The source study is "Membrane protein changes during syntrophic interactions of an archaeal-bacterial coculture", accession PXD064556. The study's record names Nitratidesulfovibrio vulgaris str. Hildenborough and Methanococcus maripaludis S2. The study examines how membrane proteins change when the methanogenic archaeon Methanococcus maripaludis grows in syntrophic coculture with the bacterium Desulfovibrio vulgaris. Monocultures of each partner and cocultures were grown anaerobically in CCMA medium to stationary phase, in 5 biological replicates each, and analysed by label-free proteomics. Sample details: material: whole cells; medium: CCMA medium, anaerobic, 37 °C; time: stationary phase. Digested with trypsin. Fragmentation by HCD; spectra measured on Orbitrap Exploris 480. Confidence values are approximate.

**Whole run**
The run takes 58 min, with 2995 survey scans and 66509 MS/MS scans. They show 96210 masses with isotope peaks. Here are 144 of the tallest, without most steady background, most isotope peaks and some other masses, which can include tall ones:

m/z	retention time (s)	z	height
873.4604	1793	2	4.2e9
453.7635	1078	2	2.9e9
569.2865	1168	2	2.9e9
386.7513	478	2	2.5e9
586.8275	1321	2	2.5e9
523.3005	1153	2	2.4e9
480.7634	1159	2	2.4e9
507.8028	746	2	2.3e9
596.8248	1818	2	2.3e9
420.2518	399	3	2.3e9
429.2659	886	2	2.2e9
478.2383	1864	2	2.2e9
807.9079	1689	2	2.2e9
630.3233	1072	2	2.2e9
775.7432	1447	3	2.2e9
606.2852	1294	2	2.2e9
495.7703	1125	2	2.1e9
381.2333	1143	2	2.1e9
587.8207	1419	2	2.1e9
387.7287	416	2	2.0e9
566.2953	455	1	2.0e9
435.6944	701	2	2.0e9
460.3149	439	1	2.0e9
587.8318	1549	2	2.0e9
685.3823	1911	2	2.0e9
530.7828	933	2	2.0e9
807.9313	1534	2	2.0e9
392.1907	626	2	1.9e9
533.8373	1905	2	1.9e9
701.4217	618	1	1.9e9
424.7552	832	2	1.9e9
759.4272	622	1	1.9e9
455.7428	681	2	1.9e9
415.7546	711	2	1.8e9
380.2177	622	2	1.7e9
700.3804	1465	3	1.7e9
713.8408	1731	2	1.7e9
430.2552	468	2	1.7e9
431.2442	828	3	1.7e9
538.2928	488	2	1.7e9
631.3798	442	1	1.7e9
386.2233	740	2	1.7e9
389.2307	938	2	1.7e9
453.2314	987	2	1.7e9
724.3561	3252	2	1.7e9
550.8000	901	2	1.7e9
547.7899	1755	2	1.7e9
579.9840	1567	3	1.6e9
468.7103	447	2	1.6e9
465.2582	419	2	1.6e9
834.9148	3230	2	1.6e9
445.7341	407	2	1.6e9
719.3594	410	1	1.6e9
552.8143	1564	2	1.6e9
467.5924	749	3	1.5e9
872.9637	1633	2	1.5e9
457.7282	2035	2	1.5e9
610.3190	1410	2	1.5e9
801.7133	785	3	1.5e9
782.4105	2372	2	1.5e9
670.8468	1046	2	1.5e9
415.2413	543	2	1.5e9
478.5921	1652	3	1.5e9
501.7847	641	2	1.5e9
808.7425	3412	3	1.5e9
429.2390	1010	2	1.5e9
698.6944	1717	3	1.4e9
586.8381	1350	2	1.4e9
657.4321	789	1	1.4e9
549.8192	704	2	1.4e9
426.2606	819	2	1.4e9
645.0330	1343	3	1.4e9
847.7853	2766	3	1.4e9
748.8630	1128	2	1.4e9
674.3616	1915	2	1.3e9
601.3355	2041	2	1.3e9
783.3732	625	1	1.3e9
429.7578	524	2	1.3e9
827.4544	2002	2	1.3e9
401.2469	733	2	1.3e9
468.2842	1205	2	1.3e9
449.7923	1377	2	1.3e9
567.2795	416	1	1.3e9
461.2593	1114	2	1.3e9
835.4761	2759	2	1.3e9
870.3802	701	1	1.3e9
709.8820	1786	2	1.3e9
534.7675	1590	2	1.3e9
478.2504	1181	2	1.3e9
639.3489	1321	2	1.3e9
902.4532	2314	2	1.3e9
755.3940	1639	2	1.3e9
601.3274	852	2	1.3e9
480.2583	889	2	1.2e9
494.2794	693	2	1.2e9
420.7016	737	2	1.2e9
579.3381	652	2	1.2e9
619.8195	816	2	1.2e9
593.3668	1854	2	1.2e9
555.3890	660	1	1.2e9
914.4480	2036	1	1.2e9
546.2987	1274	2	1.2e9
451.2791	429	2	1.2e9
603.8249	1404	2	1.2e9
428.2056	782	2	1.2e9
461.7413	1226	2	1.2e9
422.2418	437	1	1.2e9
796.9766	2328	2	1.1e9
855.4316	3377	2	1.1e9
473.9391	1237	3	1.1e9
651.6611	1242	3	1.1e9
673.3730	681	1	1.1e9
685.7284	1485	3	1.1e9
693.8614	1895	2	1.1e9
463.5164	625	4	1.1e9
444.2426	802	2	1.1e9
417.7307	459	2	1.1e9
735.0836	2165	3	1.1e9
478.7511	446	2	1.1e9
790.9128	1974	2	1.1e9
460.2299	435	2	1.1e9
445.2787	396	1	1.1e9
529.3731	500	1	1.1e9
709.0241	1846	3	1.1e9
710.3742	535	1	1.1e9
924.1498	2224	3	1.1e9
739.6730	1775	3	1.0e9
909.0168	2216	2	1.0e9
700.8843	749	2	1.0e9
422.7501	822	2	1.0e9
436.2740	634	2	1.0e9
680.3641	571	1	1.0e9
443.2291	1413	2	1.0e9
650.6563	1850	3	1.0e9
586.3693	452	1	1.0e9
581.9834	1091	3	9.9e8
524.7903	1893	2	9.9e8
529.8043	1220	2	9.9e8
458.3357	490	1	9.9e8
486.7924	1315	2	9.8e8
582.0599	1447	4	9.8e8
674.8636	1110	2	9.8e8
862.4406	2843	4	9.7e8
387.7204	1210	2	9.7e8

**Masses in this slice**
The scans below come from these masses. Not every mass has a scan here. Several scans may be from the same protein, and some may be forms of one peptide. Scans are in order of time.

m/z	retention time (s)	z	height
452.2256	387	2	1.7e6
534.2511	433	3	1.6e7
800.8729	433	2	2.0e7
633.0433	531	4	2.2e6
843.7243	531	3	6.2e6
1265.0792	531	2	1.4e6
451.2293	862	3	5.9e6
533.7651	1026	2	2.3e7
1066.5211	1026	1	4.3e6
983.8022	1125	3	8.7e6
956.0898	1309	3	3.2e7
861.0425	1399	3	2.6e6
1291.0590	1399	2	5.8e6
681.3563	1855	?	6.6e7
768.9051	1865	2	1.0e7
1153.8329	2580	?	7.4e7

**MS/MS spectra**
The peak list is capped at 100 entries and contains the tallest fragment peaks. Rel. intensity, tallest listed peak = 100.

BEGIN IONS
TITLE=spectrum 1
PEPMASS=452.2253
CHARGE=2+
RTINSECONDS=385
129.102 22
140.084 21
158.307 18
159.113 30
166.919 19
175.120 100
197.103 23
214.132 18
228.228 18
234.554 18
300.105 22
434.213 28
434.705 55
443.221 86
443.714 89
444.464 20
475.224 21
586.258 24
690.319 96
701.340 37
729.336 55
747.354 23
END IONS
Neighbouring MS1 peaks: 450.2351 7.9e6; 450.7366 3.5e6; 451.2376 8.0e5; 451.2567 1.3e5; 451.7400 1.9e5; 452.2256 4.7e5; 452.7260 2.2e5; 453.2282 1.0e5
Peak identities:
175.120 → y1
690.319 → y6
443.714 → precursor-NH3++
443.221 → precursor-H2O++
729.336 → b7
701.340 → a7
586.258 → y5-NH3
197.103 → b2-NH3
475.224 → y4
214.132 → b2
Ranked matches:
* GRSQNGER, probability 55%
* something else, probability 45%

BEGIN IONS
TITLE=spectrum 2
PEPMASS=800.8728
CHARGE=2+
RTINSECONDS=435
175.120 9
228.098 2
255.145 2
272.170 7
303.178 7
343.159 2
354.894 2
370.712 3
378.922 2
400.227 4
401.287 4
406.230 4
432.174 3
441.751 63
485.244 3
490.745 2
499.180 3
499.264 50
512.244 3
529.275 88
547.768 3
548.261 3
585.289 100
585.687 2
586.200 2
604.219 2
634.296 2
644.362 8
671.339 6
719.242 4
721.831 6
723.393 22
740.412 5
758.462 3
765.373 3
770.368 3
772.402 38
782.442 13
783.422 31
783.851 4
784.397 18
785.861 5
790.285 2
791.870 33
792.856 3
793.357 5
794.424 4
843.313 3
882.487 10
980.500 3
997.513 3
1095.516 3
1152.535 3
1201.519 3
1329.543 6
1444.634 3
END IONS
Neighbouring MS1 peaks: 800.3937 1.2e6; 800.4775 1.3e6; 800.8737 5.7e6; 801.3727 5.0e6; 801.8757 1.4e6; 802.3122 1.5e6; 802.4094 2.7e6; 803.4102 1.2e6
Peak identities:
585.289 → y11++
441.751 → y8++
499.264 → y9++
791.870 → precursor-H2O++
723.393 → y6-NH3
882.487 → y8
175.120 → y1
272.170 → y2
721.831 → y14++
1329.543 → b14
740.412 → y6
794.424 → y7-NH3
400.227 → y3
719.242 → b8
1152.535 → y11-NH3
547.768 → y10-H2O++
980.500 → y9-NH3
843.313 → b10-H2O
1201.519 → b13
1095.516 → y10-NH3
432.174 → b5
997.513 → y9
548.261 → y10-NH3++
790.285 → b9
255.145 → y2-NH3
490.745 → y9-NH3++
586.200 → b7-H2O
604.219 → b7
228.098 → b3-H2O
634.296 → y12-NH3++
Ranked matches:
* ASSADGDDAAPSRQPR, probability 99%

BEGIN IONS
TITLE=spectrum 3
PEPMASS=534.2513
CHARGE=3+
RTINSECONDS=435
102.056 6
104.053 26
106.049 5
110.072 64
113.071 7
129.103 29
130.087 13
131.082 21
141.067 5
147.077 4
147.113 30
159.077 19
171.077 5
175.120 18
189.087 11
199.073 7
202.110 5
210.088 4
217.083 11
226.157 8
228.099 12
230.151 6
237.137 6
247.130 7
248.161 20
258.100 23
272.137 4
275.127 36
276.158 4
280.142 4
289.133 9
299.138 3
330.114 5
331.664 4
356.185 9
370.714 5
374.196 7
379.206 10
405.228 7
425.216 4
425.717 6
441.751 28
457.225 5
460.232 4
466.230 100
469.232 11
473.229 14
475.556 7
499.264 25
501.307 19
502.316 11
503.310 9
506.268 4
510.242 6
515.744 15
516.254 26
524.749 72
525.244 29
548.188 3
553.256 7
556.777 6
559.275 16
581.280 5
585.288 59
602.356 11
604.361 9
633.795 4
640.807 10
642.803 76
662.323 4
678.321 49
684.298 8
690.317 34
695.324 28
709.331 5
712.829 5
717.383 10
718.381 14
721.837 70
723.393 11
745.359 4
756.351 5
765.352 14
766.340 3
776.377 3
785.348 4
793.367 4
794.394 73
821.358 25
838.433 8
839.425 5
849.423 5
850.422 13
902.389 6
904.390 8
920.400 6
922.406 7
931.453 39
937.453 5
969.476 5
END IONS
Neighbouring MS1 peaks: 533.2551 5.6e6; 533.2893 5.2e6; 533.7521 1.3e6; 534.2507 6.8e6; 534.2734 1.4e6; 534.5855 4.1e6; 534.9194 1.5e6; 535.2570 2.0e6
The same neutral mass as scan 2, at another charge and at about the same time. The peaks in common include scan 2's y1, y8++, y9++, y11++ and y14++.
Peak identities:
642.803 → y12++
721.837 → y14++
585.288 → y11++
678.321 → y13++
441.751 → y8++
499.264 → y9++
131.082 → a2
159.077 → b2
175.120 → y1
765.352 → y15++
228.099 → b3-H2O
723.393 → y6-NH3
556.777 → y10++
712.829 → y14-H2O++
756.351 → y15-H2O++
370.714 → y6++
141.067 → b2-H2O
633.795 → y12-H2O++
299.138 → b4-H2O
Ranked matches:
* ASSADGDDAAPSRQPR, probability 99%

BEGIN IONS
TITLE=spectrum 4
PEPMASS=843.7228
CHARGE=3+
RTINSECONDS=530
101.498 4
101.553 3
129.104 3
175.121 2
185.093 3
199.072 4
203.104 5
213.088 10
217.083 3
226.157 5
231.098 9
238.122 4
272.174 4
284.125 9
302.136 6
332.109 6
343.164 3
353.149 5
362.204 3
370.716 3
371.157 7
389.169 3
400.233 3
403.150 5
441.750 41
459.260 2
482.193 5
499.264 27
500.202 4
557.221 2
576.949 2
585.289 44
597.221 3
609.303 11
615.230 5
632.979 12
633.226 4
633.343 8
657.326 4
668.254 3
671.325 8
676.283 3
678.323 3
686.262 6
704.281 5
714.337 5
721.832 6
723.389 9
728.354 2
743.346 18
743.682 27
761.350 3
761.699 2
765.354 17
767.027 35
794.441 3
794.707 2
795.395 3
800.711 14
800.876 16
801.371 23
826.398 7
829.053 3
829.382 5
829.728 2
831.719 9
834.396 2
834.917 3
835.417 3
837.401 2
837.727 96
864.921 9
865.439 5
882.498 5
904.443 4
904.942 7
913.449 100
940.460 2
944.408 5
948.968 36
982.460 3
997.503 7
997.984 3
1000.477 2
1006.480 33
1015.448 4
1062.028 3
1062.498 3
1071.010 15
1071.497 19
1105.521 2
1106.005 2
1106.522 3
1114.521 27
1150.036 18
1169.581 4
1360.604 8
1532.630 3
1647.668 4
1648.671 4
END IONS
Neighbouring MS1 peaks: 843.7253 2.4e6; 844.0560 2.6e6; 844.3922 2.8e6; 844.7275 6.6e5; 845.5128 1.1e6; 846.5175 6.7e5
Relative to scan 3, the neutral mass is about 928.41 Da heavier. The peaks in common include that scan's y1, y6++, y8++, y9++, y11++, y13++, y14++ and y15++.
Peak identities:
913.449 → y18++
837.727 → precursor-H2O+++
585.289 → y11++
441.750 → y8++
948.968 → y19++
767.027 → y23+++
1006.480 → y20++
743.682 → y22+++ isotope
499.264 → y9++
1114.521 → y22++
743.346 → y22+++
1150.036 → y23++
765.354 → y15++
800.876 → y16++
1071.010 → y21++
800.711 → y24+++
213.088 → b2-H2O
231.098 → b2
723.389 → y6-NH3
864.921 → y17++
284.125 → b3-H2O
1360.604 → b14
371.157 → b4-H2O
904.942 → y18-NH3++
721.832 → y14++
686.262 → b7-H2O
332.109 → internal SED
302.136 → b3
704.281 → b7
882.498 → y8
403.150 → internal ASED
226.157 → internal PK
615.230 → b6-H2O
203.104 → a2
500.202 → b5-H2O
1648.671 → b17 isotope
904.443 → y18-H2O++
1647.668 → b17
1169.581 → y11
272.174 → y2
199.072 → internal SE-H2O
185.093 → internal PS
1532.630 → b16
1062.498 → y21-NH3++
362.204 → y6-NH3++
389.169 → b4
217.083 → internal SE
997.984 → y20-NH3++
676.283 → a7
794.441 → y7-NH3
678.323 → y13++
400.233 → y3
982.460 → b10-H2O
370.716 → y6++
1000.477 → b10
1105.521 → y22-H2O++
940.460 → y19-NH3++
1106.005 → y22-NH3++
175.121 → y1
Ranked matches:
* ETASEDAPKASSADGDDAAPSRQPR, probability 99%

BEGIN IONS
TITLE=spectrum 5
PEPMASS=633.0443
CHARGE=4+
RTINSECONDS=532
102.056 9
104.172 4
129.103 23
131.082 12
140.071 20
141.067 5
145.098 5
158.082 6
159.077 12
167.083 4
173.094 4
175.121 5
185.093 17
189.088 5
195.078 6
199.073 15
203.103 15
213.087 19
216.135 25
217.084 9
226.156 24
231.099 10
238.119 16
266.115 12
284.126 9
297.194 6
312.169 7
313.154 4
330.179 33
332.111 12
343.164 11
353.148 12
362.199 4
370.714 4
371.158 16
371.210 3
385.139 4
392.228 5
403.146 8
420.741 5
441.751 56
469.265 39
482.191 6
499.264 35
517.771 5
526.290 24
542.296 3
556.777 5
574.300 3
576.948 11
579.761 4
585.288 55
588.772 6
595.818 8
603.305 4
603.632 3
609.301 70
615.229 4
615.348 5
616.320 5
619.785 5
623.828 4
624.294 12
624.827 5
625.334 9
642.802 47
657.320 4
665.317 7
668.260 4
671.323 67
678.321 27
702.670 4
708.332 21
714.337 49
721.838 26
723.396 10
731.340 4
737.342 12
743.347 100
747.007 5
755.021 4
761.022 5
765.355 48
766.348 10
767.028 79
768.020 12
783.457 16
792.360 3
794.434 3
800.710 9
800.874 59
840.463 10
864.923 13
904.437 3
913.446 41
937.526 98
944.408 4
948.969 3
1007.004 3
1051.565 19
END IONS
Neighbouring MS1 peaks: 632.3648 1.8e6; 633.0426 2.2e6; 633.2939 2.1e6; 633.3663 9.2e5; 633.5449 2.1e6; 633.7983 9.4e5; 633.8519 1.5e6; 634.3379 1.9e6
The same neutral mass as scan 4, in a different charge state and at about the same time. The peaks in common include scan 4's y15++, y16++, y17++, y18++, y19++, y22+++, y23+++ and y24+++.
Peak identities:
743.347 → y22+++
767.028 → y23+++
609.301 → y18+++
671.323 → y20+++
800.874 → y16++
441.751 → y8++
585.288 → y11++
714.337 → y21+++
765.355 → y15++
642.802 → y12++
913.446 → y18++
499.264 → y9++
678.321 → y13++
721.838 → y14++
226.156 → internal PK
213.087 → b2-H2O
185.093 → internal PS
371.158 → b4-H2O
199.073 → internal SE-H2O
203.103 → a2
864.923 → y17++
131.082 → internal AS-CO
332.111 → internal SED
159.077 → internal AS
576.948 → y17+++
723.396 → y6-NH3
231.099 → b2
102.056 → a1
284.126 → b3-H2O
800.710 → y24+++
217.084 → internal SE
403.146 → internal ASED
297.194 → internal APK
189.088 → internal SE-CO
145.098 → internal TA-CO
141.067 → internal AS-H2O
175.121 → y1
556.777 → y10++
173.094 → internal TA
362.199 → y6-NH3++
615.229 → b6-H2O
167.083 → internal PS-H2O
370.714 → y6++
792.360 → y16-NH3++
948.969 → y19++
794.434 → y7-NH3
542.296 → internal PKASSA
904.437 → y18-H2O++
Ranked matches:
* ETASEDAPKASSADGDDAAPSRQPR, probability 99%
Likely co-fragmented peptide: SKNPGPGAQAAIR/2 at m/z 633.85, with b2 216.135, b3 330.179, y8 783.457, y10 937.526, y11 1051.565

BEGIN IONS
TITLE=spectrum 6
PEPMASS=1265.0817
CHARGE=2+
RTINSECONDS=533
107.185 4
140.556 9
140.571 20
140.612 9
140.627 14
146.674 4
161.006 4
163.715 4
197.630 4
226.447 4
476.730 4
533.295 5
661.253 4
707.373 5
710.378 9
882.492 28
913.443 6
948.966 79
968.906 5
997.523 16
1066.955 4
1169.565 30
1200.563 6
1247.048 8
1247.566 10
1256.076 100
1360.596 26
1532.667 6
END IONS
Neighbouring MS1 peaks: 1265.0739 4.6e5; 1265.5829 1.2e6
Same neutral mass as scan 4, at another charge and at about the same time. Recurring here: that scan's b14, y8, y11, y18++ and y19++.
Peak identities:
1256.076 → precursor-H2O++
948.966 → y19++
1169.565 → y11
882.492 → y8
1360.596 → b14
997.523 → y9
1200.563 → y24++
913.443 → y18++
Ranked matches:
* ETASEDAPKASSADGDDAAPSRQPR, probability 90%

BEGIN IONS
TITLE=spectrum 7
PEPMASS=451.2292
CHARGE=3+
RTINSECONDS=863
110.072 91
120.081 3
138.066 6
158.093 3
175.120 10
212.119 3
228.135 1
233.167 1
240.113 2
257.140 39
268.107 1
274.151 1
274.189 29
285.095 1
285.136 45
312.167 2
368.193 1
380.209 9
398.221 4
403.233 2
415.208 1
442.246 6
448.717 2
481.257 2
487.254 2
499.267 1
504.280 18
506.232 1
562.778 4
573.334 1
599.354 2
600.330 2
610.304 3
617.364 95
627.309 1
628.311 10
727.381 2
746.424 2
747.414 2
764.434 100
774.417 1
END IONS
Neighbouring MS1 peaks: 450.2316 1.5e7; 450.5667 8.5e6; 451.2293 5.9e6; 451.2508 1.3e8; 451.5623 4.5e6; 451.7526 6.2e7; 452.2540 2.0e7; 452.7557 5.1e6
Peak identities:
175.120 → y1
442.246 → y3-H2O
562.778 → y9++
158.093 → y1-NH3
448.717 → y7++
312.167 → y4++
506.232 → y8++
228.135 → b2
Ranked matches:
* VQLDTGDYRER, probability 70%
* something else, probability 30%
Likely co-fragmented peptide: HFLTEVR/2 at m/z 451.25, with y2 274.189, b2 285.136, b3 398.221, y3 403.233, b4 499.267, y4 504.280, y5 617.364, b5 628.311, b6 727.381, y6 764.434

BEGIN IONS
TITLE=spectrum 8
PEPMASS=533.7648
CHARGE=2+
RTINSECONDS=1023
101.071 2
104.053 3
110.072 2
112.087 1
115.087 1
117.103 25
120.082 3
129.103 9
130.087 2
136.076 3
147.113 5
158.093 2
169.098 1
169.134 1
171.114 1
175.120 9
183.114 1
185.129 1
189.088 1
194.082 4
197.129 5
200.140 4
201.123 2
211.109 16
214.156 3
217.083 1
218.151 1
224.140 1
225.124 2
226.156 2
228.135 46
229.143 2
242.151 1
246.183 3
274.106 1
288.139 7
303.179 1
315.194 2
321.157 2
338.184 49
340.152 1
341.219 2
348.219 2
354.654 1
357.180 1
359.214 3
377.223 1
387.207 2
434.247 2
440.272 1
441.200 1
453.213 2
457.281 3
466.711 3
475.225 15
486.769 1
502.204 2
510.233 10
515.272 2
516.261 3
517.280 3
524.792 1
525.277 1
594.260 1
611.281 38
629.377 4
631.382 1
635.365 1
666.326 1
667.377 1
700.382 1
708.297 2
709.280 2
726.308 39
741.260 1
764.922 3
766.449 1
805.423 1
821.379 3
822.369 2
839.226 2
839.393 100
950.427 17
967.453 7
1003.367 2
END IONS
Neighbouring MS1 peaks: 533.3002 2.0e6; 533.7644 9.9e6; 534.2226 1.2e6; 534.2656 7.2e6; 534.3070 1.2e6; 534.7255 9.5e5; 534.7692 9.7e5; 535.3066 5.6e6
Peak identities:
839.393 → y7
338.184 → y2
228.135 → b2
726.308 → y6
611.281 → y5
950.427 → y8-NH3
211.109 → b2-NH3
475.225 → y8-H2O++
510.233 → y4
175.120 → y1
967.453 → y8
200.140 → a2
214.156 → internal QL-CO
821.379 → y7-H2O
136.076 → immonium Y
341.219 → b3
822.369 → y7-NH3
101.071 → immonium Q
321.157 → y2-NH3
709.280 → y6-NH3
708.297 → y6-H2O
453.213 → y3
158.093 → y1-NH3
354.654 → y6-H2O++
217.083 → internal DT
242.151 → internal QL
189.088 → internal DT-CO
112.087 → immonium R-NH3
594.260 → y5-NH3
274.106 → internal DTG
357.180 → internal QLD
Ranked matches:
* VQLDTGDYR, probability 99%

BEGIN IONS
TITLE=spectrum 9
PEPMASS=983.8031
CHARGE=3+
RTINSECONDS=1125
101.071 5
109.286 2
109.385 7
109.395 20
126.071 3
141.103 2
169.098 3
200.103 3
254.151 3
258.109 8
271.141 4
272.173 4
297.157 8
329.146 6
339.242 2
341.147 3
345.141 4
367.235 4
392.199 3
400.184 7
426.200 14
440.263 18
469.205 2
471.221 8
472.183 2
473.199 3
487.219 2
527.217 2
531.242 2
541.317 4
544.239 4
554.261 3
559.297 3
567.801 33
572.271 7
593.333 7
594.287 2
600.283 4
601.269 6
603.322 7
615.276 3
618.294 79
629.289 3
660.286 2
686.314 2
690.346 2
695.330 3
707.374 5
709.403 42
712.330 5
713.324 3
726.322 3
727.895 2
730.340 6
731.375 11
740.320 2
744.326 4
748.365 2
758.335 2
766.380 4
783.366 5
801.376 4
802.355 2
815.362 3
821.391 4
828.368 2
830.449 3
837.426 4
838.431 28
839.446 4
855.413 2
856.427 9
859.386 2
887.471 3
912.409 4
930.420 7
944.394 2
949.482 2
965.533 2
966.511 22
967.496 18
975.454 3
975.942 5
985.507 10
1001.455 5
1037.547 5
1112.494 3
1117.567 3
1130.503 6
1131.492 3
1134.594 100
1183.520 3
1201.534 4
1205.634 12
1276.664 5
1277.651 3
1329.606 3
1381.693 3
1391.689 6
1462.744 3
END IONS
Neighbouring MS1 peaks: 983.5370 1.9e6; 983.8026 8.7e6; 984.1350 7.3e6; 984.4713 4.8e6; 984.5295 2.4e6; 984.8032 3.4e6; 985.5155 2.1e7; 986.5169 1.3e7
Peak identities:
1134.594 → y11
709.403 → y7
567.801 → y11++
966.511 → y9
440.263 → y4
426.200 → internal PAQE
1205.634 → y12
471.221 → b5
297.157 → internal PAQ
258.109 → internal QE
400.184 → b4
572.271 → b6
603.322 → y12++
930.420 → b10
730.340 → b8
1391.689 → y14
1130.503 → b12
329.146 → internal AQE
101.071 → immonium Q
1037.547 → y10
1276.664 → y13
712.330 → b8-H2O
1001.455 → b11
783.366 → b9-H2O
271.141 → b3
541.317 → y5
912.409 → b10-H2O
1201.534 → b13
345.141 → internal GTAD
272.173 → y2
801.376 → b9
713.324 → b8-NH3
1329.606 → b14
554.261 → b6-H2O
169.098 → internal AP
1183.520 → b13-H2O
1112.494 → b12-H2O
629.289 → b7
1462.744 → y15
1117.567 → y11-NH3
200.103 → internal AQ
949.482 → y9-NH3
141.103 → internal AP-CO
594.287 → internal PAQEPA
Ranked matches:
* AAQEATGTAEAEAQGTADAAPAQEPATPAPR, probability 99%

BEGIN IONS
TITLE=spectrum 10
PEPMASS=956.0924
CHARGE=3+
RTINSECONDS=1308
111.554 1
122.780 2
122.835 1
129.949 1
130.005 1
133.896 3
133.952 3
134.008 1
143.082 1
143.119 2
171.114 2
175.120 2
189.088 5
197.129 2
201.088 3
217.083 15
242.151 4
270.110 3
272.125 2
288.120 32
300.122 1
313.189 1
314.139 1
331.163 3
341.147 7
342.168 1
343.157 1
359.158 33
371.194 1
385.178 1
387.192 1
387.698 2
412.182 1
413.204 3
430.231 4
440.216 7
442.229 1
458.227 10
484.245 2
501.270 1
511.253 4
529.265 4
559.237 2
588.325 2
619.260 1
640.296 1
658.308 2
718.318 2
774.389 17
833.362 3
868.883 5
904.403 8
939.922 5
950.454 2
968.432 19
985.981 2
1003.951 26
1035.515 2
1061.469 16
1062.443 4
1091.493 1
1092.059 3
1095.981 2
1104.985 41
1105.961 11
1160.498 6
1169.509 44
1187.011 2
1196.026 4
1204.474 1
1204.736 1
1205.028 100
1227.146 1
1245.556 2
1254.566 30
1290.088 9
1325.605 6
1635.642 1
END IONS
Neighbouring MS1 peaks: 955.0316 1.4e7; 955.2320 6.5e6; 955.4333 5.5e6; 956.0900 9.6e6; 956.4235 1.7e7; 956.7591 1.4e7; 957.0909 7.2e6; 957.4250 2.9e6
Peak identities:
1205.028 → y23++
1169.509 → y22++
1104.985 → y21++
359.158 → b4
288.120 → b3
1254.566 → y24++
1003.951 → y19++
968.432 → y18++
774.389 → y6
1061.469 → y20++
217.083 → b2
458.227 → b5
904.403 → y16++
440.216 → b5-H2O
341.147 → b4-H2O
1160.498 → y22-H2O++
1325.605 → y26++
939.922 → y17++
189.088 → a2
868.883 → y15++
242.151 → internal AAV
430.231 → a5
1196.026 → y23-H2O++
511.253 → b6-H2O
529.265 → b6
331.163 → a4
270.110 → b3-H2O
201.088 → internal EA
833.362 → y14++
272.125 → internal EAA
175.120 → y1
658.308 → b7
171.114 → internal AV
718.318 → y12++
1095.981 → y21-H2O++
588.325 → y4
143.119 → internal AV-CO
1245.556 → y24-H2O++
387.698 → y6++
313.189 → internal AAVA
387.192 → internal VAES
143.082 → internal AA
1091.493 → y9
371.194 → internal EAAV
501.270 → a6
640.296 → b7-H2O
Ranked matches:
* SEAAVAESDAGAAATEQSEAMDGEQRER, probability 99%

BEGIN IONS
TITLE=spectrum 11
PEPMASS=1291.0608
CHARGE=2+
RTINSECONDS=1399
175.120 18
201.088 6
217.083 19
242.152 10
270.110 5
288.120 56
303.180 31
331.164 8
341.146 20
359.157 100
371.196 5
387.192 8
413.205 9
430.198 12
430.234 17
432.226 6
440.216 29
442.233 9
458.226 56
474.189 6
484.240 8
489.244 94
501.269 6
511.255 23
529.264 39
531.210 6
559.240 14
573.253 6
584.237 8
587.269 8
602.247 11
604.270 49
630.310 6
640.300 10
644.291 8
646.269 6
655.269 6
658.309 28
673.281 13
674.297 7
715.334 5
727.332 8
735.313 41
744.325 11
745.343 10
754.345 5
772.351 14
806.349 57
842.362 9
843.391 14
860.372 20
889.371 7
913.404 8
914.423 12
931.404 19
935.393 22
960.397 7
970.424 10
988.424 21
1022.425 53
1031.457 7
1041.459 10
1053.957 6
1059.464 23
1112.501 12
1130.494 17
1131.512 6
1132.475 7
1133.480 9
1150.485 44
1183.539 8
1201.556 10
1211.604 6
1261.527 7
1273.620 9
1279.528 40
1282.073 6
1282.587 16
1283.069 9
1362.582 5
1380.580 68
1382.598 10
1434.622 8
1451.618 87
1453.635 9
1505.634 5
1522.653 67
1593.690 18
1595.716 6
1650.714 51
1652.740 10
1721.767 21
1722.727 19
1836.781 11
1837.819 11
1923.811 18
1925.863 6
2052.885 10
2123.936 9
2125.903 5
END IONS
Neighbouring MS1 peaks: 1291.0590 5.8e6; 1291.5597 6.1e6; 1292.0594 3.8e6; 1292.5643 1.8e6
Relative to scan 10, the neutral mass is about 285.15 Da lighter. Shared peaks include scan 10's b2, b3, b4, b5, b6, b7 and y1. Moved by the same mass: scan 10's y4 to 303.180 (y2 here), y6 to 489.244 (y4 here), y9 to 806.349 (y7 here).
Peak identities:
359.157 → b4
489.244 → y4
1451.618 → y13
1380.580 → y12
1522.653 → y14
806.349 → y7
288.120 → b3
458.226 → b5
1022.425 → y9
1650.714 → y16
604.270 → y5
1150.485 → y10
735.313 → y6
1279.528 → y11
529.264 → b6
303.180 → y2
440.216 → b5-H2O
658.309 → b7
511.255 → b6-H2O
1059.464 → b12
935.393 → y8
988.424 → b11
341.146 → b4-H2O
860.372 → b9
217.083 → b2
931.404 → b10
1923.811 → y19
175.120 → y1
1593.690 → y15
430.234 → a5
1130.494 → b13
430.198 → internal ATEQ
1112.501 → b13-H2O
1836.781 → y18
745.343 → b8
1041.459 → b12-H2O
970.424 → b11-H2O
640.300 → b7-H2O
242.152 → internal AAV
842.362 → b9-H2O
1133.480 → y10-H2O isotope
387.192 → internal VAES
727.332 → b8-H2O
331.164 → a4
1183.539 → b14-H2O
1132.475 → y10-H2O
1261.527 → y11-H2O
501.269 → a6
201.088 → internal EA
630.310 → a7
474.189 → internal EQSE
432.226 → y3
371.196 → internal EAAV
270.110 → b3-H2O
1505.634 → y14-NH3
Ranked matches:
* SEAAVAESDAGAAATEQSEAMDGEQR, probability 99%

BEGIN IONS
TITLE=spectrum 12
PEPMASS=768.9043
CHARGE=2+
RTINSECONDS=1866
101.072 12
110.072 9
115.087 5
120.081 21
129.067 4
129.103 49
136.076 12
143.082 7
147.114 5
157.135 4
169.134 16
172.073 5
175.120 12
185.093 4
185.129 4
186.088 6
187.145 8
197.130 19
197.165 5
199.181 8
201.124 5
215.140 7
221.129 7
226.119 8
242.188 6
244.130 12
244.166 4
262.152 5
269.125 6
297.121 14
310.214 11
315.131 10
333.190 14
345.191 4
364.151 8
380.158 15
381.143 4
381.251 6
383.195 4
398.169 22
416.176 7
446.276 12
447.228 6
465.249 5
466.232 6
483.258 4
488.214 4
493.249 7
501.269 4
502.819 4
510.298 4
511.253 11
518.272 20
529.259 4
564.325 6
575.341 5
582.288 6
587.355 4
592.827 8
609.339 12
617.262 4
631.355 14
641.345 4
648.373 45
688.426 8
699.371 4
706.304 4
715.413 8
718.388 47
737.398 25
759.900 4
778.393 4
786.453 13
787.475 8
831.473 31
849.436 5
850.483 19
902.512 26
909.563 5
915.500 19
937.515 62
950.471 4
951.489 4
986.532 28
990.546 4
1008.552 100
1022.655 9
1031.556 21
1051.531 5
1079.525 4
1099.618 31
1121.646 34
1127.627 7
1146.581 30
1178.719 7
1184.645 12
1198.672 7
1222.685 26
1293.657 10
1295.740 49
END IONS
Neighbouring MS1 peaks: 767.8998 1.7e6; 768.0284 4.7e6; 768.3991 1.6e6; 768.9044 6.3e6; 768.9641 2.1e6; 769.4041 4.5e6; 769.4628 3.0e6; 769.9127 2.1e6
Peak identities:
1008.552 → y9
937.515 → y8
1121.646 → y10
1222.685 → y11
737.398 → y6
398.169 → b4-H2O
850.483 → y7
297.121 → b3-H2O
333.190 → y3
175.120 → y1
136.076 → immonium Y
609.339 → y5
101.072 → immonium Q
446.276 → y4
511.253 → b5-H2O
315.131 → b3
416.176 → b4
582.288 → b6-H2O
262.152 → y2
759.900 → precursor-H2O++
990.546 → y9-H2O
Ranked matches:
* EGQTLASIQYLASR, probability 90%
Likely co-fragmented peptide: AATFDEALSIANGTR/2 at m/z 768.89, with b2 143.082, b3 244.130, y5 518.272, y6 631.355, b7 706.304, y7 718.388, y8 831.473, y9 902.512, y10 1031.556, y11 1146.581, y12 1293.657

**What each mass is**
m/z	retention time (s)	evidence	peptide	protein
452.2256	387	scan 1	GRSQNGER (uncertain)	khpB, if the peptide is right
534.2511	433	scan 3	ASSADGDDAAPSRQPR	khpB
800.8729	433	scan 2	ASSADGDDAAPSRQPR	khpB
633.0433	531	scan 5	ETASEDAPKASSADGDDAAPSRQPR	khpB
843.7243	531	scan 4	ETASEDAPKASSADGDDAAPSRQPR	khpB
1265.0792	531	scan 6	ETASEDAPKASSADGDDAAPSRQPR	khpB
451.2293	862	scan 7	VQLDTGDYRER (uncertain)	khpB, if the peptide is right
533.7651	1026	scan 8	VQLDTGDYR	khpB
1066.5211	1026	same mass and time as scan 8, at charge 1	VQLDTGDYR	khpB
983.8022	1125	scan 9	AAQEATGTAEAEAQGTADAAPAQEPATPAPR	khpB
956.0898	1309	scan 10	SEAAVAESDAGAAATEQSEAMDGEQRER	khpB
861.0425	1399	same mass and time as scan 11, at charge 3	SEAAVAESDAGAAATEQSEAMDGEQR	khpB
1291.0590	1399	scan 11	SEAAVAESDAGAAATEQSEAMDGEQR	khpB
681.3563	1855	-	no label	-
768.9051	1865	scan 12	EGQTLASIQYLASR	khpB
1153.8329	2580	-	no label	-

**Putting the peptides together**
- Scans 2, 3, 4, 5, 6, 8, 9, 10, 11 and 12: 7 peptides of RNA-binding protein KhpB (khpB, Q72D52, Nitratidesulfovibrio vulgaris). These scans cover residues 102-126, 144-171, 192-222, 325-338 and 350-358 of its 430 residues. Scans 1 and 7 may belong here too.